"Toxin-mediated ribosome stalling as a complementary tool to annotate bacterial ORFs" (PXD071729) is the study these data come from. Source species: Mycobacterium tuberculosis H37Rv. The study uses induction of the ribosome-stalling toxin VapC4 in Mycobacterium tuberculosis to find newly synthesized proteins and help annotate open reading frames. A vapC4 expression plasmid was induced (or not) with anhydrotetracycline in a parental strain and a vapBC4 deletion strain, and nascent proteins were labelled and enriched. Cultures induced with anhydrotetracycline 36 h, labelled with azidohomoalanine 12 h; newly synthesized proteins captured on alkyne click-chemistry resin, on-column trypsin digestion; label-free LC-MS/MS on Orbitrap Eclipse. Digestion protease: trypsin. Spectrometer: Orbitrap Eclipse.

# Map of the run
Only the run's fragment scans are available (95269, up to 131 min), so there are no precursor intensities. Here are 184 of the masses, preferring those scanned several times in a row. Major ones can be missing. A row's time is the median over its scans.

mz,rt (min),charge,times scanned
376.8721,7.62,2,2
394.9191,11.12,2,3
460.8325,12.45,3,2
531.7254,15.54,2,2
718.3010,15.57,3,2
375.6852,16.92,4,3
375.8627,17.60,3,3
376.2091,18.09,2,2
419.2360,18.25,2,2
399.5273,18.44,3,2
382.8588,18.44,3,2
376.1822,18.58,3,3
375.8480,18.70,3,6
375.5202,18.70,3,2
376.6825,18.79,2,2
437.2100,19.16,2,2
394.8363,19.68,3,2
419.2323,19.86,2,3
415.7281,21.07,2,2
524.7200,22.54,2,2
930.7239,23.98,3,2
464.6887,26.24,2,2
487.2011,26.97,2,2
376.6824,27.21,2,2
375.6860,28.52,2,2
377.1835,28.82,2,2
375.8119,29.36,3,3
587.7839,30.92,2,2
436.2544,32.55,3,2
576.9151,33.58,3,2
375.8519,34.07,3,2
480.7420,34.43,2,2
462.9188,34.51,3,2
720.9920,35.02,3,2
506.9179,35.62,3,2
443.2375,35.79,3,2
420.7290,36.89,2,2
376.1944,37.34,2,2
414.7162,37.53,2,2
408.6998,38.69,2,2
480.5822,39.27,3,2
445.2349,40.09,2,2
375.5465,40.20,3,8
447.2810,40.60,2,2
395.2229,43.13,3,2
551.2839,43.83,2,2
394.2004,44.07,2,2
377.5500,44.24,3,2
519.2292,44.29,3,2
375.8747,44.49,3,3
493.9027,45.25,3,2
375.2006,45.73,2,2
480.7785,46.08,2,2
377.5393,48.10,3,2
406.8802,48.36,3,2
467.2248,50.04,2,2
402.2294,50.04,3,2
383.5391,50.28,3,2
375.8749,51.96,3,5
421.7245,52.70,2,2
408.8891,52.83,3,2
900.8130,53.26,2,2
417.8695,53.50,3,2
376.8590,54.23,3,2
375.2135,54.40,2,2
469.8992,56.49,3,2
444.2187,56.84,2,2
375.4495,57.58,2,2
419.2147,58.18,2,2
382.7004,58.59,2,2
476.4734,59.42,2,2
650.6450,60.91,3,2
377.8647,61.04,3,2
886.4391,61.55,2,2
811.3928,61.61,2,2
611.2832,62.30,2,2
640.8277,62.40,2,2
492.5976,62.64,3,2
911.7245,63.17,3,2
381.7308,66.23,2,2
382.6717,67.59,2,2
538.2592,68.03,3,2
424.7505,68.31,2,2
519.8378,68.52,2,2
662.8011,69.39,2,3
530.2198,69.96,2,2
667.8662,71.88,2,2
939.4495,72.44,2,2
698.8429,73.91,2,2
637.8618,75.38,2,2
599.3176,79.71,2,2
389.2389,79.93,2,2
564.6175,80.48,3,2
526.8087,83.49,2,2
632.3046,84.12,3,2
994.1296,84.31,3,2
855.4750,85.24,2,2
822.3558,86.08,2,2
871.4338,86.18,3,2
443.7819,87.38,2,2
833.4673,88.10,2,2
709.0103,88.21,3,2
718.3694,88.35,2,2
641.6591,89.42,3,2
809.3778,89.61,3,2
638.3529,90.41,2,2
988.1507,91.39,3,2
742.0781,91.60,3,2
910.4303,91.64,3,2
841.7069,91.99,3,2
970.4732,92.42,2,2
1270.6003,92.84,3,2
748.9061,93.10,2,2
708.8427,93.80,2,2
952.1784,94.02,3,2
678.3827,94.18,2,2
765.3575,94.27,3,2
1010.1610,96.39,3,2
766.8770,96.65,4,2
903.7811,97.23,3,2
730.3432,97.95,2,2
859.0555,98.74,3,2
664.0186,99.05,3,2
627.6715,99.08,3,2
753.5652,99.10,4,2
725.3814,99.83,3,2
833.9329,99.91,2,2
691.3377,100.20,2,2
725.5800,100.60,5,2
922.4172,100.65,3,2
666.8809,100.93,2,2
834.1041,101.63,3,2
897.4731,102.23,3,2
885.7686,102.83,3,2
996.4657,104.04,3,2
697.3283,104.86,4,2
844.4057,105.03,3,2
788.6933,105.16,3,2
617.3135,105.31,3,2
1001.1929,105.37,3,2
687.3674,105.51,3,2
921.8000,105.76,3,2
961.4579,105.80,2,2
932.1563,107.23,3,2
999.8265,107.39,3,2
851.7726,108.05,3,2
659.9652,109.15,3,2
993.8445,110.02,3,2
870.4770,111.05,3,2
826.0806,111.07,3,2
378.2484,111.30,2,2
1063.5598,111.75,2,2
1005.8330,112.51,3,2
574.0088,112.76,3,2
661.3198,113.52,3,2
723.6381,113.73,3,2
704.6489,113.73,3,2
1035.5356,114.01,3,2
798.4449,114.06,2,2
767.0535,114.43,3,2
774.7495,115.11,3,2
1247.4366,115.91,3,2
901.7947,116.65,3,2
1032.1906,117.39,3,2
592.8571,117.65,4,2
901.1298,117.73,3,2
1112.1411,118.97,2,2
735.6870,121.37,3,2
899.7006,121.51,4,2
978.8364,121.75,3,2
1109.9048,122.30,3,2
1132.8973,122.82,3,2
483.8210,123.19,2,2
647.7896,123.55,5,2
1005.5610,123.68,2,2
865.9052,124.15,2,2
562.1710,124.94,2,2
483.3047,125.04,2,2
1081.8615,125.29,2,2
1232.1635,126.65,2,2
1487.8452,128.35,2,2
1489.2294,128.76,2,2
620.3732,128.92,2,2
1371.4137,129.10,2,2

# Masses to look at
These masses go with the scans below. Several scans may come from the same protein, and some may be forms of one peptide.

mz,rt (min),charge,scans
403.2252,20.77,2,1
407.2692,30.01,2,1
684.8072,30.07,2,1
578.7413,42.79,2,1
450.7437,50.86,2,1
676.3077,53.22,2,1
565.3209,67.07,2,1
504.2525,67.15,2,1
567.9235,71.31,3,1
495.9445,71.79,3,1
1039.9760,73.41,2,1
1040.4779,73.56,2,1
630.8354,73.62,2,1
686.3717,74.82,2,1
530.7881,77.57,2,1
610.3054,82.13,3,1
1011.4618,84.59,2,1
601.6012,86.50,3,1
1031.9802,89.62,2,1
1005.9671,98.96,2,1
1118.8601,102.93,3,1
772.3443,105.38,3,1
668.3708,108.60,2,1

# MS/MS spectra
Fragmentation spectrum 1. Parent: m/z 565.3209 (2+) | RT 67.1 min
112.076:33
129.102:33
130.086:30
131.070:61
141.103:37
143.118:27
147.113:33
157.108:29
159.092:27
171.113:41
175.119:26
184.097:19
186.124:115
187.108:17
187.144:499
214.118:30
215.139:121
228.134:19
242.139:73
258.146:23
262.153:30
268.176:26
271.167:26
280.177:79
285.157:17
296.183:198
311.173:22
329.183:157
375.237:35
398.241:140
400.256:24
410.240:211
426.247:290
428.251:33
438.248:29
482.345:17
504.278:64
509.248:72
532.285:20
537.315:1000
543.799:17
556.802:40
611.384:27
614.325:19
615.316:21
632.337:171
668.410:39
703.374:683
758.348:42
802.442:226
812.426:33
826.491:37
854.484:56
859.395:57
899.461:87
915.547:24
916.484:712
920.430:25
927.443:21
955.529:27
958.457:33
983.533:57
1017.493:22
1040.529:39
Candidates: {"RVLLEGWEK": "very likely"}
Protein: Cyclopropane mycolic acid synthase 3 (pcaA, P9WPB3)
Explained peaks: y1 147.113, b4 482.345, b5 611.384, b6 668.410, b7 854.484, b8 983.533, y1-18 129.102, y1-17 130.086, y2-18 258.146, y8-18 955.529, a7 826.491, p-17^2 556.802, W immonium 159.092
Looks chimeric with: TLNVAQELSR, 2+, precursor 565.81. Ions: y1 175.119, b2 215.139, y2 262.153, b3 329.183, y3 375.237, b4 428.251, y4 504.278, y5 632.337, y6 703.374, y7 802.442, y8 916.484

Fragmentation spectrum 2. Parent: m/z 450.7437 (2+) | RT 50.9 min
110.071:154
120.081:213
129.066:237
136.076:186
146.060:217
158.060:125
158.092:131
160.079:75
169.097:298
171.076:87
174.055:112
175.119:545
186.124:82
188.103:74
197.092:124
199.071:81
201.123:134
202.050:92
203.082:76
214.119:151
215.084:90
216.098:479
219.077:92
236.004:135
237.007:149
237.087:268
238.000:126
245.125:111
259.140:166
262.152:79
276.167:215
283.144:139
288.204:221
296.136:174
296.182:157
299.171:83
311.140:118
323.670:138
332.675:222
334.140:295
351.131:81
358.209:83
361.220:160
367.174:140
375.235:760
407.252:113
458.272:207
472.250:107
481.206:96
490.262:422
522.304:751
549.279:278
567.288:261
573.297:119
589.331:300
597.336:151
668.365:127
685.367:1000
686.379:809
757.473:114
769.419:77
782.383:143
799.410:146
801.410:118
Candidates: {"VDLDSPVR": "near certain"}
Protein: Possible penicillin-binding protein (Rv1730c, P71988)
Explained peaks: y1 175.119, y4 458.272, y5 573.297, y6 686.379, y7 801.410, y1-17 158.092, b2-18 197.092
Looks chimeric with: ASHALSPPVEVSR, 3+, precursor 450.58. Ions: y2 262.152, b3 296.136, y3 361.220, b4 367.174, y4 490.262, b6 567.288, y5 589.331

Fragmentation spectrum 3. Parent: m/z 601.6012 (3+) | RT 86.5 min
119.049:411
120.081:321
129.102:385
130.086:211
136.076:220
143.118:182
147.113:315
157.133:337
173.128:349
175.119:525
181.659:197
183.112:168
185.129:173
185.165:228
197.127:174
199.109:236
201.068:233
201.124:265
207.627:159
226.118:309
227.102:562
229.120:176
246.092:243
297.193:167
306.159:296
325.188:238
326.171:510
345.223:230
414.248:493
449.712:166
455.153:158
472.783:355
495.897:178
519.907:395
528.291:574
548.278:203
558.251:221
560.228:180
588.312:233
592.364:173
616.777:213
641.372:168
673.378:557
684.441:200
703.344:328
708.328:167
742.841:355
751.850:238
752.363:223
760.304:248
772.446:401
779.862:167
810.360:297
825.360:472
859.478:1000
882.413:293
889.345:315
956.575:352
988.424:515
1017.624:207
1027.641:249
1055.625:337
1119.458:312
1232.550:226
Candidates: {"MNPEVLMVESDHDMR": "near certain"}
Protein: Siderophore exporter MmpL5 (mmpL5, P9WJV1)
Explained peaks: y1 175.119, y2 306.159, y4 558.251, y6 760.304, y7 889.345, y8 988.424, y9 1119.458, y9^2 560.228, y10 1232.550, y10^2 616.777, y13^3 519.907, b2 246.092, b4-17 455.153

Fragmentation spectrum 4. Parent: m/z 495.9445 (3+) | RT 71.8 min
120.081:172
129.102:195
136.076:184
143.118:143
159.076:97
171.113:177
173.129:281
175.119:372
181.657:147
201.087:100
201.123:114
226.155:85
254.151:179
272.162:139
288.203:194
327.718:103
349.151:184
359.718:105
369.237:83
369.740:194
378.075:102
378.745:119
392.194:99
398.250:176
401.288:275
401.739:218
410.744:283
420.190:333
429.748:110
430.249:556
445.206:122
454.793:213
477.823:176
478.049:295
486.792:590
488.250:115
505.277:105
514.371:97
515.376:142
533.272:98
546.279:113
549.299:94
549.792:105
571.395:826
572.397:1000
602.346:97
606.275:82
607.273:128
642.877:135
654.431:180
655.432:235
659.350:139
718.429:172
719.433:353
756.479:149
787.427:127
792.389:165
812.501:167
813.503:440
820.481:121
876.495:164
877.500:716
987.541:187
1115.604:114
Candidates: {"VTAVQSLQLHYAR": "near certain"}
Protein: Cyclopropane mycolic acid synthase 3 (pcaA, P9WPB3)
Explained peaks: y1 175.119, y4 546.279, y6 787.427, y8 987.541, y9 1115.604, b2 201.123, b3 272.162, y3-17 392.194, y9-18^2 549.299, y9-17^2 549.792, b3-18 254.151, a2 173.129, Y immonium 136.076
Looks chimeric with: LGTM[Oxidation]GLILR, 2+, precursor 495.29. Ions: b2 171.113, y2 288.203, y3 401.288, y4 514.371, y5 571.395, y6 718.429, y8 876.495

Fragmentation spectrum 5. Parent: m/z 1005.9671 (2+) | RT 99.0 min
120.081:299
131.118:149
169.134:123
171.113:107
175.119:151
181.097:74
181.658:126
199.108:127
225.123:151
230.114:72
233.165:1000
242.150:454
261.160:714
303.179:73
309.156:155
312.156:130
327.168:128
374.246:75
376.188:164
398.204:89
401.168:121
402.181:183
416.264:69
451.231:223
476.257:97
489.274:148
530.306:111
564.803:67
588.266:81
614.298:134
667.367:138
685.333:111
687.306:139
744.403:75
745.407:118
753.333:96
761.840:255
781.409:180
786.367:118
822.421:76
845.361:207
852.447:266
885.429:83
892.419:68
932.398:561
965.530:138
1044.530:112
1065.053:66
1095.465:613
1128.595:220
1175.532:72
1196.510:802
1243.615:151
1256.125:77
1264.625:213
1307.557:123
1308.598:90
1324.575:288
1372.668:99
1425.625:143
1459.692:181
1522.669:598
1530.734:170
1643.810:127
Candidates: {"LFLDPTQTYSC[Carbamidomethyl]AYFER": "near certain"}
Protein: Cyclopropane mycolic acid synthase 3 (pcaA, P9WPB3) (or a close relative)
Explained peaks: y1 175.119, y3 451.231, y4 614.298, y5 685.333, y6 845.361, y7 932.398, y8 1095.465, y9 1196.510, y10 1324.575, y11 1425.625, y12 1522.669, y12^2 761.840, b2 261.160, b3 374.246, b4 489.274, y10-17 1307.557, y12-17^2 753.333, b11-18 1308.598, a2 233.165, internal PT-28 171.113, internal PT-18 181.097, internal PT 199.108, internal TQ 230.114, internal PTQ-18 309.156, internal PTQ 327.168, internal FLD 376.188, F immonium 120.081
Looks chimeric with: LQC[Carbamidomethyl]SPTSDGSAAVVLASEDYLANHNLAGR, 3+, precursor 1006.15. Ions: b2 242.150, y3 303.179, b3 402.181, y4 416.264, y5 530.306, y6 667.367, y7 781.409, y8 852.447, y9 965.530, y10 1128.595, y12 1372.668, y13 1459.692, y14 1530.734

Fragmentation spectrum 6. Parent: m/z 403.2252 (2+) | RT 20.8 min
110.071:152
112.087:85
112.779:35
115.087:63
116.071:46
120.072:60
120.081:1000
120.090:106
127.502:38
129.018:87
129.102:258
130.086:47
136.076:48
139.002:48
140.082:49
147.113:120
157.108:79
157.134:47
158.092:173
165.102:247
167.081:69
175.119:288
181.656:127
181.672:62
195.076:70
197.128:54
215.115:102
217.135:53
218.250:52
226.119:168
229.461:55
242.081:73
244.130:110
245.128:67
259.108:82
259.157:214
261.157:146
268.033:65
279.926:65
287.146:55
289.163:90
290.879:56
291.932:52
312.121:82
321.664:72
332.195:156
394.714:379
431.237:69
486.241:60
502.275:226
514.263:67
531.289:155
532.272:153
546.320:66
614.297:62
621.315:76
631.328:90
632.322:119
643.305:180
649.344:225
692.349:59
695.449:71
Candidates: {"RFAAGAGR": "very likely"}
Protein: Probable enoyl-CoA hydratase EchA5 (Enoyl hydrase) (Unsaturated acyl-CoA hydratase) (Crotonase) (echA5, I6Y4E8)
Explained peaks: y1 175.119, y5 431.237, y6 502.275, y7 649.344, b7 631.328, y1-18 157.108, y1-17 158.092, y2-17 215.115, y7-17 632.322, p-17^2 394.714, R-17 immonium 112.087, F immonium 120.081

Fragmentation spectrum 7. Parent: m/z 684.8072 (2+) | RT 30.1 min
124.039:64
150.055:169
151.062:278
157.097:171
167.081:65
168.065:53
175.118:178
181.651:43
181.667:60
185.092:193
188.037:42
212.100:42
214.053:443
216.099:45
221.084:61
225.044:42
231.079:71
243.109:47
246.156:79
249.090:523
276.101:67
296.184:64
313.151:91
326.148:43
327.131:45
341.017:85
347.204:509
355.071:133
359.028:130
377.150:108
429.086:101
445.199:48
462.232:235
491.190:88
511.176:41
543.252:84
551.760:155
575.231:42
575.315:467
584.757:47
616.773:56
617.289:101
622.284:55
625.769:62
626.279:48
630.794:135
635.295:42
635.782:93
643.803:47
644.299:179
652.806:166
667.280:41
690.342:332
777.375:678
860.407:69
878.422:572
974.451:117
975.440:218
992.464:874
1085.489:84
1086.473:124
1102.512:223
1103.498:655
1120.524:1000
Candidates: not identified

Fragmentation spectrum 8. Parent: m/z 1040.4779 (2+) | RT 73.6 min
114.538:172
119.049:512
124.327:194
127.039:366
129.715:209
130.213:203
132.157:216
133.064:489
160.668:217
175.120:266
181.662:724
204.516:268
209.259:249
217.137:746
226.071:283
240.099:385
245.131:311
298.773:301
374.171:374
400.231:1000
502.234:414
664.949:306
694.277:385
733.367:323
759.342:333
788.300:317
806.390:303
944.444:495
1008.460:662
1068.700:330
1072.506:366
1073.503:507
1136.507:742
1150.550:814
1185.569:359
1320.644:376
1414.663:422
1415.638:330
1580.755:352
Candidates: {"MLEQVNDIQSNIDQM[Oxidation]ER with an M+1 precursor": "very likely"}
Protein: Siderophore exporter MmpL5 (mmpL5, P9WJV1)
Explained peaks: y1 175.120, y5 694.277, y8 1008.460, y9 1136.507, b2 245.131, b3 374.171, b4 502.234, y8-64 944.444, y9-64 1072.506, y12-64 1414.663, a2 217.137, y9-64+i 1073.503

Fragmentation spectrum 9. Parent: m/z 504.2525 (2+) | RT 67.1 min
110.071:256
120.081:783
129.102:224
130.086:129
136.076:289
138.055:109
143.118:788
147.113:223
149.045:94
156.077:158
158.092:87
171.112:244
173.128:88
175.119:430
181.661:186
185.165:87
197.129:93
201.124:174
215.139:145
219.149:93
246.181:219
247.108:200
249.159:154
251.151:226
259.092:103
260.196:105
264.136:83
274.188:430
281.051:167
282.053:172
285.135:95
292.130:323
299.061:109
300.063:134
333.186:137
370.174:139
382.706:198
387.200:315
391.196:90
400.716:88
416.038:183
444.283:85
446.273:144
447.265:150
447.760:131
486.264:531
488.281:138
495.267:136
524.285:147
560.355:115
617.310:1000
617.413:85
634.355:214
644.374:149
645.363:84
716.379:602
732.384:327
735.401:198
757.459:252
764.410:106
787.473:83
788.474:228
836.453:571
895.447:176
Candidates: {"SGFVMVPDR": "near certain"}
Protein: Possible penicillin-binding protein (Rv1730c, P71988)
Explained peaks: y1 175.119, y3 387.200, y4 486.264, y5 617.310, y6 716.379, b3 292.130, b4 391.196, y1-17 158.092, y3-17 370.174, a3 264.136, F immonium 120.081

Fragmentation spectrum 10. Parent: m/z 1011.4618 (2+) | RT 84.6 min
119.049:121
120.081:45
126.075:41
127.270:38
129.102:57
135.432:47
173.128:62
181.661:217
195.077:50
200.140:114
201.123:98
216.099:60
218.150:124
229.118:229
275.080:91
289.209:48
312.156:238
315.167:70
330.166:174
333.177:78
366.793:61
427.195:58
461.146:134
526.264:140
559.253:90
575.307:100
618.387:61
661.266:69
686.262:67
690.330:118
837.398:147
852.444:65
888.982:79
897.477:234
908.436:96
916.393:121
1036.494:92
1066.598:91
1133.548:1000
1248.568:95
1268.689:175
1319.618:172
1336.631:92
Candidates: {"VETVNC[Carbamidomethyl]ADPGAAFDELDAK": "near certain"}
Protein: Possible penicillin-binding protein (Rv1730c, P71988)
Explained peaks: y2 218.150, y3 333.177, y5 575.307, y6 690.330, y7 837.398, y8 908.436, y10 1036.494, y11 1133.548, y12 1248.568, y13 1319.618, b2 229.118, b3 330.166, y1-18 129.102, y2-18 200.140, y3-18 315.167, b3-18 312.156, a2 201.123, internal NC[Carbamidomethyl] 275.080, internal NC[Carbamidomethyl]AD 461.146, internal PGAAFD 559.253, F immonium 120.081

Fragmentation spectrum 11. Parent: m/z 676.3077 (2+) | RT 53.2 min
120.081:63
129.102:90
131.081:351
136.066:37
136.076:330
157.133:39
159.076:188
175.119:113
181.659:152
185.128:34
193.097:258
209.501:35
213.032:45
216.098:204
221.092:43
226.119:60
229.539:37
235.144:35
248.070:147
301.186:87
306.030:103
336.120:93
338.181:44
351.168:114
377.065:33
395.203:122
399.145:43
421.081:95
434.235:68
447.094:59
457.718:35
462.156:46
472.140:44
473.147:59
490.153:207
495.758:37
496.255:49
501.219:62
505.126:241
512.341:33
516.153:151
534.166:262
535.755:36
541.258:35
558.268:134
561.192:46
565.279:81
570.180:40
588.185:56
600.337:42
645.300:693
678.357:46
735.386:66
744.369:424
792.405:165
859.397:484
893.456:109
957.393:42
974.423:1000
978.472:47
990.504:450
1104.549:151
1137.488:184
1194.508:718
Candidates: {"SC[Carbamidomethyl]NPTGGLMSTAR": "near certain"}
Protein: Possible penicillin-binding protein (Rv1730c, P71988)
Explained peaks: y1 175.119, y4 434.235, y5 565.279, y6 678.357, y7 735.386, y8 792.405, y9 893.456, y10 990.504, y10^2 495.758, y11 1104.549, b2 248.070
Looks chimeric with: SAGYDDVSYGYR, 2+, precursor 676.79. Ions: b2 159.076, b3 216.098, y2 338.181, y3 395.203, y4 558.268, y5 645.300, y6 744.369, y7 859.397, y8 974.423, y9 1137.488, y10 1194.508

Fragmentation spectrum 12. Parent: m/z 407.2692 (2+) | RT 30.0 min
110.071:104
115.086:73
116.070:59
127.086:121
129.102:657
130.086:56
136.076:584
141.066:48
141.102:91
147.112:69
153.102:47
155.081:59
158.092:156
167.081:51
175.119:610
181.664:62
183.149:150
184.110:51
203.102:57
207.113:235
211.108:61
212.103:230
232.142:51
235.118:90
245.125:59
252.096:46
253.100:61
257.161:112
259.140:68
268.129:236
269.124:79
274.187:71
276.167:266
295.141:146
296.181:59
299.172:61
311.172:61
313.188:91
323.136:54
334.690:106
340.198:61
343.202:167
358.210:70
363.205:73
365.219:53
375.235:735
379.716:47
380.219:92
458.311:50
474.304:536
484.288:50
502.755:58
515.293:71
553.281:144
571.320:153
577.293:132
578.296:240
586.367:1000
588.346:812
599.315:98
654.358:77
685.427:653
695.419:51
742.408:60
Candidates: {"KVGAAIVR": "near certain"}
Protein: Siderophore exporter MmpL5 (mmpL5, P9WJV1)
Explained peaks: y1 175.119, y2 274.187, y4 458.311, y6 586.367, y1-17 158.092, y2-17 257.161, internal VGAA 299.172, internal GAAI 313.188

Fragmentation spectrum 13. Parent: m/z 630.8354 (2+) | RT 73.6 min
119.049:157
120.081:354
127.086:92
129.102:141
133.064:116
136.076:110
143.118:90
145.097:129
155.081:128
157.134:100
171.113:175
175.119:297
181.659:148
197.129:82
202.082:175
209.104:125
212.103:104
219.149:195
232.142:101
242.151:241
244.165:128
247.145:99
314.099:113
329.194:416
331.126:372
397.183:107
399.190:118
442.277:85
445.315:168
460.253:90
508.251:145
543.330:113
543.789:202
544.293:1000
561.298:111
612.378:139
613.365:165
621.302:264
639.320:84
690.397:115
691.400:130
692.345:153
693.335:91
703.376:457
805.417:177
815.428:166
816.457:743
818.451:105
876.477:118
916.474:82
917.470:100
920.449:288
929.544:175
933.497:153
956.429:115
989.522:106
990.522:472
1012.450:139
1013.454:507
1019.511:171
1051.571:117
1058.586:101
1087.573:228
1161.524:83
Candidates: {"LGAVDLAPYEGR": "very likely"}
Protein: Possible penicillin-binding protein (Rv1730c, P71988)
Explained peaks: y1 175.119, y2 232.142, y5 621.302, y6 692.345, y7 805.417, y8 920.449, y9 1019.511, b2 171.113, b3 242.151, a2 143.118, Y immonium 136.076
Looks chimeric with: SNEILAATGIDR, 2+, precursor 630.33. Ions: b2 202.082, b3 331.126, y4 460.253, y5 561.298, y7 703.376, y8 816.457, y9 929.544, y10 1058.586

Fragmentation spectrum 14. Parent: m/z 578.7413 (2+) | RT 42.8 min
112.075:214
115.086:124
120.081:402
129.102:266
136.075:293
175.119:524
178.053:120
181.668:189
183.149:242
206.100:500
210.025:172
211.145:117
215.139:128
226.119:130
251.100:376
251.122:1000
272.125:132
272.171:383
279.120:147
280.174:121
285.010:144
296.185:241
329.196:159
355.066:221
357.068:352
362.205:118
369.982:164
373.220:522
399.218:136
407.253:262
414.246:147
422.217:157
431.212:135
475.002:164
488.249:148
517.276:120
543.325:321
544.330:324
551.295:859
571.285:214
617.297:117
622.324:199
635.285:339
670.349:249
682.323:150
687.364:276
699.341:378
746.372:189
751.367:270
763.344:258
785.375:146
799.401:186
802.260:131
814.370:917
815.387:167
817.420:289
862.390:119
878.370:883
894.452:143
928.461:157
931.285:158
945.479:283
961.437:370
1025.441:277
Candidates: {"MFDQM[Oxidation]DTPR": "near certain"}
Protein: Cyclopropane mycolic acid synthase 3 (pcaA, P9WPB3)
Explained peaks: y1 175.119, y2 272.171, y3 373.220, y4 488.249, y5 635.285, y6 763.344, y7 878.370, y8 1025.441, b2 279.120, y5-64 571.285, y6-64 699.341, y7-64 814.370, y8-64 961.437, a2 251.122, F immonium 120.081

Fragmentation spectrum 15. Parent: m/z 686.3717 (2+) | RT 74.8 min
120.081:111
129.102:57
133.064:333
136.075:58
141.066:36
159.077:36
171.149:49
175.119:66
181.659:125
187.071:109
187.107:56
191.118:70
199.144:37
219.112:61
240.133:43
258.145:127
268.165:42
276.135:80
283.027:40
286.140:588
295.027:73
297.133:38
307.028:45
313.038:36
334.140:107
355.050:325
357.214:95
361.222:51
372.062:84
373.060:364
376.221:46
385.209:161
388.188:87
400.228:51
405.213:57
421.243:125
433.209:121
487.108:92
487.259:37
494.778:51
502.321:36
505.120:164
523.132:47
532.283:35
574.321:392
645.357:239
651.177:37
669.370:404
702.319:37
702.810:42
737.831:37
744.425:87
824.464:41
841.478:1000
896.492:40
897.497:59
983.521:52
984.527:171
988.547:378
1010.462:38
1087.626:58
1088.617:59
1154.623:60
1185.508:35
Candidates: {"FAGLSNLPATPQR": "very likely"}
Protein: Possible penicillin-binding protein (Rv1730c, P71988)
Explained peaks: y1 175.119, y3 400.228, y6 669.370, y8 896.492, y9 983.521, b2 219.112, b3 276.135, a2 191.118, F immonium 120.081
Looks chimeric with: ADVVFPVAPTTQK, 2+, precursor 686.88. Ions: b2 187.071, b3 286.140, y3 376.221, b4 385.209, y5 574.321, y6 645.357, y7 744.425, y8 841.478, y9 988.547

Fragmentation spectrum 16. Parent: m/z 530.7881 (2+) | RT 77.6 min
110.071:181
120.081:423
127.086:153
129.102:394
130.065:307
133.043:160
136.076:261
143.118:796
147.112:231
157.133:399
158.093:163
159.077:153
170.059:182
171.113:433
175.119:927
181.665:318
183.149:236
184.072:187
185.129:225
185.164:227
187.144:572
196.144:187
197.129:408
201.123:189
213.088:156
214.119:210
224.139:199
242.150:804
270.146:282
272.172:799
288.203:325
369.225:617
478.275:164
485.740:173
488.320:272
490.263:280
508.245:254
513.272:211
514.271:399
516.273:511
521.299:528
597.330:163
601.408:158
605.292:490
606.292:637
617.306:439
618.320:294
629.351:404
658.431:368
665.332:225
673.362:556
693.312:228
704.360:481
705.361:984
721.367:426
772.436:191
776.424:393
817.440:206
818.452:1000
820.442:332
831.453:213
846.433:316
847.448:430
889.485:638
Candidates: {"GGVAFLGFHR": "near certain"}
Protein: Siderophore exporter MmpL5 (mmpL5, P9WJV1)
Explained peaks: y1 175.119, y4 516.273, y5 629.351, y6 776.424, y7 847.448, b3 214.119, y1-17 158.093, H immonium 110.071, F immonium 120.081
Looks chimeric with: HVQLAGDVVGADALAR, 3+, precursor 531.29. Ions: b4 478.275, y7 673.362, b7 721.367, y8 772.436

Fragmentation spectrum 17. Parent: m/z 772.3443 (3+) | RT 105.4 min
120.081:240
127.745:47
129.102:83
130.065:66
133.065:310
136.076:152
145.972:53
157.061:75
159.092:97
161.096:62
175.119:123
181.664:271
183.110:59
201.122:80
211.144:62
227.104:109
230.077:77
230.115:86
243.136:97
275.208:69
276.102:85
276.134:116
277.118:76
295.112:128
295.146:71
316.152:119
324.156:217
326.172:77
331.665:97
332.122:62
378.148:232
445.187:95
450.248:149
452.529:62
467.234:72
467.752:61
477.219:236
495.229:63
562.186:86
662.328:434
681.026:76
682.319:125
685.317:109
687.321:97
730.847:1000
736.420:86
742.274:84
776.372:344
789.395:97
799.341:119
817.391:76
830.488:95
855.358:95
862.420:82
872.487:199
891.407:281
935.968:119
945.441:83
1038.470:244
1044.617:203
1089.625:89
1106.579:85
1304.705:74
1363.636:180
Candidates: {"NDDSFYLPPEVFDNPDFQR": "near certain"}
Protein: Siderophore exporter MmpL5 (mmpL5, P9WJV1)
Explained peaks: y1 175.119, y3 450.248, y5 662.328, y5^2 331.665, y6 776.372, y7 891.407, y8 1038.470, y11 1363.636, y11^2 682.319, y12^2 730.847, b2 230.077, b6 742.274, b7 855.358, b5-17 562.186, internal LP 211.144, internal PE 227.104, internal FQ 276.134, internal PPE 324.156, internal PEV 326.172, F immonium 120.081, Y immonium 136.076

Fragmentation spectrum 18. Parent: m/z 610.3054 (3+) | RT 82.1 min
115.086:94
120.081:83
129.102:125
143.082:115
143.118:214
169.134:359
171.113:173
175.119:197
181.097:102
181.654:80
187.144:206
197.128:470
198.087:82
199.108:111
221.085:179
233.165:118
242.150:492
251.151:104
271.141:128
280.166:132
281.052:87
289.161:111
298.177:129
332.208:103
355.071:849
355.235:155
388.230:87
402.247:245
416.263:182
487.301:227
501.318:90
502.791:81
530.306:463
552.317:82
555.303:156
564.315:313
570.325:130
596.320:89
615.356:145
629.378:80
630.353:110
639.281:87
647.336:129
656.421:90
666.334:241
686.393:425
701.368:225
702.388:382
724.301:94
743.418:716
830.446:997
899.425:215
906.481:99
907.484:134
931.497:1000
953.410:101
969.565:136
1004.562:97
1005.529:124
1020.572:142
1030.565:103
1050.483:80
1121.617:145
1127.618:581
Candidates: {"FIISHEGDPMSQAGIAR": "very likely"}
Protein: Siderophore exporter MmpL5 (mmpL5, P9WJV1)
Explained peaks: y1 175.119, y4 416.263, y5 487.301, y6 615.356, y7 702.388, b8 899.425, a2 233.165, F immonium 120.081
Looks chimeric with: AAVLASGMPVTSGGVQLNR, 3+, precursor 610.00. Ions: b2 143.082, b3 242.150, y2 289.161, b4 355.235, y3 402.247, y4 530.306, b7 570.325, y6 686.393, b8 701.368, y7 743.418, y8 830.446, y9 931.497, y10 1030.565, y11 1127.618

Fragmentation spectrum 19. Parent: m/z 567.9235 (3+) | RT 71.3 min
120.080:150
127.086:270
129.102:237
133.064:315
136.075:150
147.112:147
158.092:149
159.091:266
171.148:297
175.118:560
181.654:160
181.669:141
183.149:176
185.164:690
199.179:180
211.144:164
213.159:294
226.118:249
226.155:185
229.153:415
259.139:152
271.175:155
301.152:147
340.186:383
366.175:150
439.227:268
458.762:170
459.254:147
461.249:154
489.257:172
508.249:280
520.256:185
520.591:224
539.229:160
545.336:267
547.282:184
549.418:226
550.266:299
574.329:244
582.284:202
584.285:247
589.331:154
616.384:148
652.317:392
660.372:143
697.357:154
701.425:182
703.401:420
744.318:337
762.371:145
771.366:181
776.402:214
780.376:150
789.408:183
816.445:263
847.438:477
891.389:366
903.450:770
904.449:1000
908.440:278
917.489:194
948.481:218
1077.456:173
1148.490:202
Candidates: {"GPDGNIAWFC[Carbamidomethyl]SQHGR": "very likely"}
Protein: Possible penicillin-binding protein (Rv1730c, P71988)
Explained peaks: y1 175.118, y5 584.285, y6 744.318, y7 891.389, y8 1077.456, y8^2 539.229, y9 1148.490, y1-17 158.092, a2 127.086, F immonium 120.080, W immonium 159.091
Looks chimeric with: WTAAMLASGAR, 2+, precursor 567.79. Ions: y6 574.329, y8 776.402, y9 847.438, y10 948.481

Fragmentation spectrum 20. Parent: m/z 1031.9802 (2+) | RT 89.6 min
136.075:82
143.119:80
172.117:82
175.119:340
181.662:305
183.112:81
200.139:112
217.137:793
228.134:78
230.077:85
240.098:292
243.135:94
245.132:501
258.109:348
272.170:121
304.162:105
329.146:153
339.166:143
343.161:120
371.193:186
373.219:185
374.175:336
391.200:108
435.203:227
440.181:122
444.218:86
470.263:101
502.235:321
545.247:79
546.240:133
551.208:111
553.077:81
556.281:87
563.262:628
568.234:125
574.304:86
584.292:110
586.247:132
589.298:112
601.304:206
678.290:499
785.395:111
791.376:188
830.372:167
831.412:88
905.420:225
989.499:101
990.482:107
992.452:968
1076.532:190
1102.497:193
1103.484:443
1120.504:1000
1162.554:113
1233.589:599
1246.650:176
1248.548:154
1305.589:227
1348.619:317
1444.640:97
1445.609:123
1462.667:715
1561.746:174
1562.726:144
Candidates: {"MLEQVNDIQSNIDQMER": "near certain"}
Protein: Siderophore exporter MmpL5 (mmpL5, P9WJV1)
Explained peaks: y1 175.119, y2 304.162, y3 435.203, y4 563.262, y5 678.290, y6 791.376, y7 905.420, y8 992.452, y9 1120.504, y10 1233.589, y11 1348.619, y12 1462.667, y13 1561.746, b2 245.132, b3 374.175, b4 502.235, b5 601.304, b7 830.372, y4-18 545.247, y4-17 546.240, y9-18 1102.497, y9-17 1103.484, y12-18 1444.640, a2 217.137, internal QV-28 200.139, internal QV 228.134, internal ND 230.077, internal EQ-18 240.098, internal LE 243.135, internal EQ 258.109, internal VND 329.146, internal NDI 343.161, internal LEQ 371.193, internal LEQV 470.263

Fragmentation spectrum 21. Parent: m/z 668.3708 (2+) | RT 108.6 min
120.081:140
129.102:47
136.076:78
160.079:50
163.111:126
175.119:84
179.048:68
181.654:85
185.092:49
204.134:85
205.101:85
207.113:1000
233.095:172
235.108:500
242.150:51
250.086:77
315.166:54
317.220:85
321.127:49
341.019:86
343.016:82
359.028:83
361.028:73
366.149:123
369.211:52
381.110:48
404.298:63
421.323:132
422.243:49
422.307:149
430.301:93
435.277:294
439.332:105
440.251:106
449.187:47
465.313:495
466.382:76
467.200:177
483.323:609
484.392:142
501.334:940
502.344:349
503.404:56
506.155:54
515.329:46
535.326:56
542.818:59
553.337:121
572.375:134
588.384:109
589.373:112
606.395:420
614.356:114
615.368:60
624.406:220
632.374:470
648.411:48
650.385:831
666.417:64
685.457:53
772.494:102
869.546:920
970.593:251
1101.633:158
Candidates: {"SFMTPSIAALLGK": "near certain"}
Protein: Siderophore exporter MmpL5 (mmpL5, P9WJV1)
Explained peaks: y2 204.134, y3 317.220, y4 430.301, y5 501.334, y6 572.375, y7 685.457, y8 772.494, y9 869.546, y9^2 435.277, y10 970.593, y11 1101.633, b2 235.108, b3 366.149, b4 467.200, y1-18 129.102, b4-18 449.187, a2 207.113, internal PS 185.092, internal MT-28 205.101, internal MT 233.095, internal PSIA 369.211, internal PSIAA 440.251, internal PSIAAL 553.337, F immonium 120.081

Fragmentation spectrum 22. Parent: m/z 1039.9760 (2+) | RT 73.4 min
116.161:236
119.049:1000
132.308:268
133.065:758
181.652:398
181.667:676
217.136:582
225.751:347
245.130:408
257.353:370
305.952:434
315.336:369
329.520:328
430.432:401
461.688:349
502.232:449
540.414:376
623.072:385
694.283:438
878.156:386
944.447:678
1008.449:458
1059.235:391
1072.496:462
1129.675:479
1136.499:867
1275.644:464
Against scan 20, the neutral mass is about 15.99 Da heavier. Recurring here: scan 20's b2 and b4. Moved by the same mass: that scan's y5 to 694.283, y8 to 1008.449, y9 to 1136.499.
Candidates: {"MLEQVNDIQSNIDQM[Oxidation]ER": "very likely"}
Protein: Siderophore exporter MmpL5 (mmpL5, P9WJV1)
Explained peaks: y5 694.283, y8 1008.449, y9 1136.499, b2 245.130, b4 502.232, y8-64 944.447, y9-64 1072.496, a2 217.136

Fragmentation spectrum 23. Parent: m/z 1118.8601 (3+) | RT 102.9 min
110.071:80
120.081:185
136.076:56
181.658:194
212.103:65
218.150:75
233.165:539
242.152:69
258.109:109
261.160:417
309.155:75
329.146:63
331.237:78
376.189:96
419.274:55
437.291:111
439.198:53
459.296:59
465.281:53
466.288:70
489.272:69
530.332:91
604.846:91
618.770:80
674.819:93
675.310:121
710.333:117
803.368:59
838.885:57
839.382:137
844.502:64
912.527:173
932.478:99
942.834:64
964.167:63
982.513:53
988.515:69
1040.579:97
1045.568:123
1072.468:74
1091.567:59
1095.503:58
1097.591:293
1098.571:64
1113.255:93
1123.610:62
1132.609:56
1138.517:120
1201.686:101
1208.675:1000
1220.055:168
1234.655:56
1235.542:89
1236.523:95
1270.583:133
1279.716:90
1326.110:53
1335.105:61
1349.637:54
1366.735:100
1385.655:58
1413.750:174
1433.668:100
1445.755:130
Compared with scan 5, the neutral mass is about 1343.64 Da heavier. Shared peaks include that scan's b2 and b4. Moved by the same mass, divided by the ion's charge: scan 5's y12^2 to 1433.668 (y24^2 here).
Candidates: {"LFLDPTQTYSC[Carbamidomethyl]AYFERDDMTLQEAQIAK": "very likely"}
Protein: Cyclopropane mycolic acid synthase 3 (pcaA, P9WPB3) (or a close relative)
Explained peaks: y2 218.150, y3 331.237, y4 459.296, y5 530.332, y10 1132.609, y19^2 1138.517, y20^2 1220.055, y21^2 1270.583, y24^2 1433.668, b2 261.160, b4 489.272, y22-17^2 1326.110, a2 233.165, internal QEA 329.146, internal FLD 376.189, F immonium 120.081, Y immonium 136.076
Looks chimeric with: LAMPSSGNGDAAYLAGEAVAAASAPAGAPATAGIGAVR, 3+, precursor 1118.90. Ions: y10 912.527, y14 1208.675, b13 1235.542, y15 1279.716

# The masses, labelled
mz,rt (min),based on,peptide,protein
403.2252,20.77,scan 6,RFAAGAGR,echA5
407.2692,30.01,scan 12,KVGAAIVR,mmpL5
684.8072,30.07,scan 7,not assigned,-
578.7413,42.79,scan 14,MFDQM[Oxidation]DTPR,pcaA
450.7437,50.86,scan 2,VDLDSPVR,Possible penicillin-binding protein (P71988)
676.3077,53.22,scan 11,SC[Carbamidomethyl]NPTGGLMSTAR,Possible penicillin-binding protein (P71988)
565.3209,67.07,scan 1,RVLLEGWEK,pcaA
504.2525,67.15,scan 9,SGFVMVPDR,Possible penicillin-binding protein (P71988)
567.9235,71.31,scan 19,GPDGNIAWFC[Carbamidomethyl]SQHGR,Possible penicillin-binding protein (P71988)
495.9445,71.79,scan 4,VTAVQSLQLHYAR,pcaA
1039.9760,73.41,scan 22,MLEQVNDIQSNIDQM[Oxidation]ER,mmpL5
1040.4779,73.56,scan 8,MLEQVNDIQSNIDQM[Oxidation]ER with an M+1 precursor,mmpL5
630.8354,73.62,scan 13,LGAVDLAPYEGR,Possible penicillin-binding protein (P71988)
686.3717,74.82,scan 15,FAGLSNLPATPQR,Possible penicillin-binding protein (P71988)
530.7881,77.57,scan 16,GGVAFLGFHR,mmpL5
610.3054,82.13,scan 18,FIISHEGDPMSQAGIAR,mmpL5
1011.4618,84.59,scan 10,VETVNC[Carbamidomethyl]ADPGAAFDELDAK,Possible penicillin-binding protein (P71988)
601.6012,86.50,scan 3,MNPEVLMVESDHDMR,mmpL5
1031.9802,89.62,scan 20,MLEQVNDIQSNIDQMER,mmpL5
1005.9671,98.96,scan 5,LFLDPTQTYSC[Carbamidomethyl]AYFER,pcaA (or a close relative)
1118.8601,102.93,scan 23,LFLDPTQTYSC[Carbamidomethyl]AYFERDDMTLQEAQIAK,pcaA (or a close relative)
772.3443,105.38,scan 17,NDDSFYLPPEVFDNPDFQR,mmpL5
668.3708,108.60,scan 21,SFMTPSIAALLGK,mmpL5

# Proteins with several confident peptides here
- Scans 1, 4, 5, 14 and 23: 5 peptides of Cyclopropane mycolic acid synthase 3 (pcaA, P9WPB3). These scans cover residues 25-52, 106-114, 117-125 and 222-234 of its 287 residues. 2 of the peptides could also come from a close relative.
- Scans 2, 9, 10, 11, 13, 15 and 19: 7 peptides of Possible penicillin-binding protein (Rv1730c, P71988). These scans cover residues 45-63, 131-138, 276-288, 362-370, 400-424 and 498-512 of its 517 residues.
- Scans 3, 8, 12, 16, 17, 18, 20, 21 and 22: 7 peptides of Siderophore exporter MmpL5 (mmpL5, P9WJV1). These scans cover residues 245-254, 381-388, 443-457, 522-538, 685-703, 718-734 and 923-935 of its 964 residues.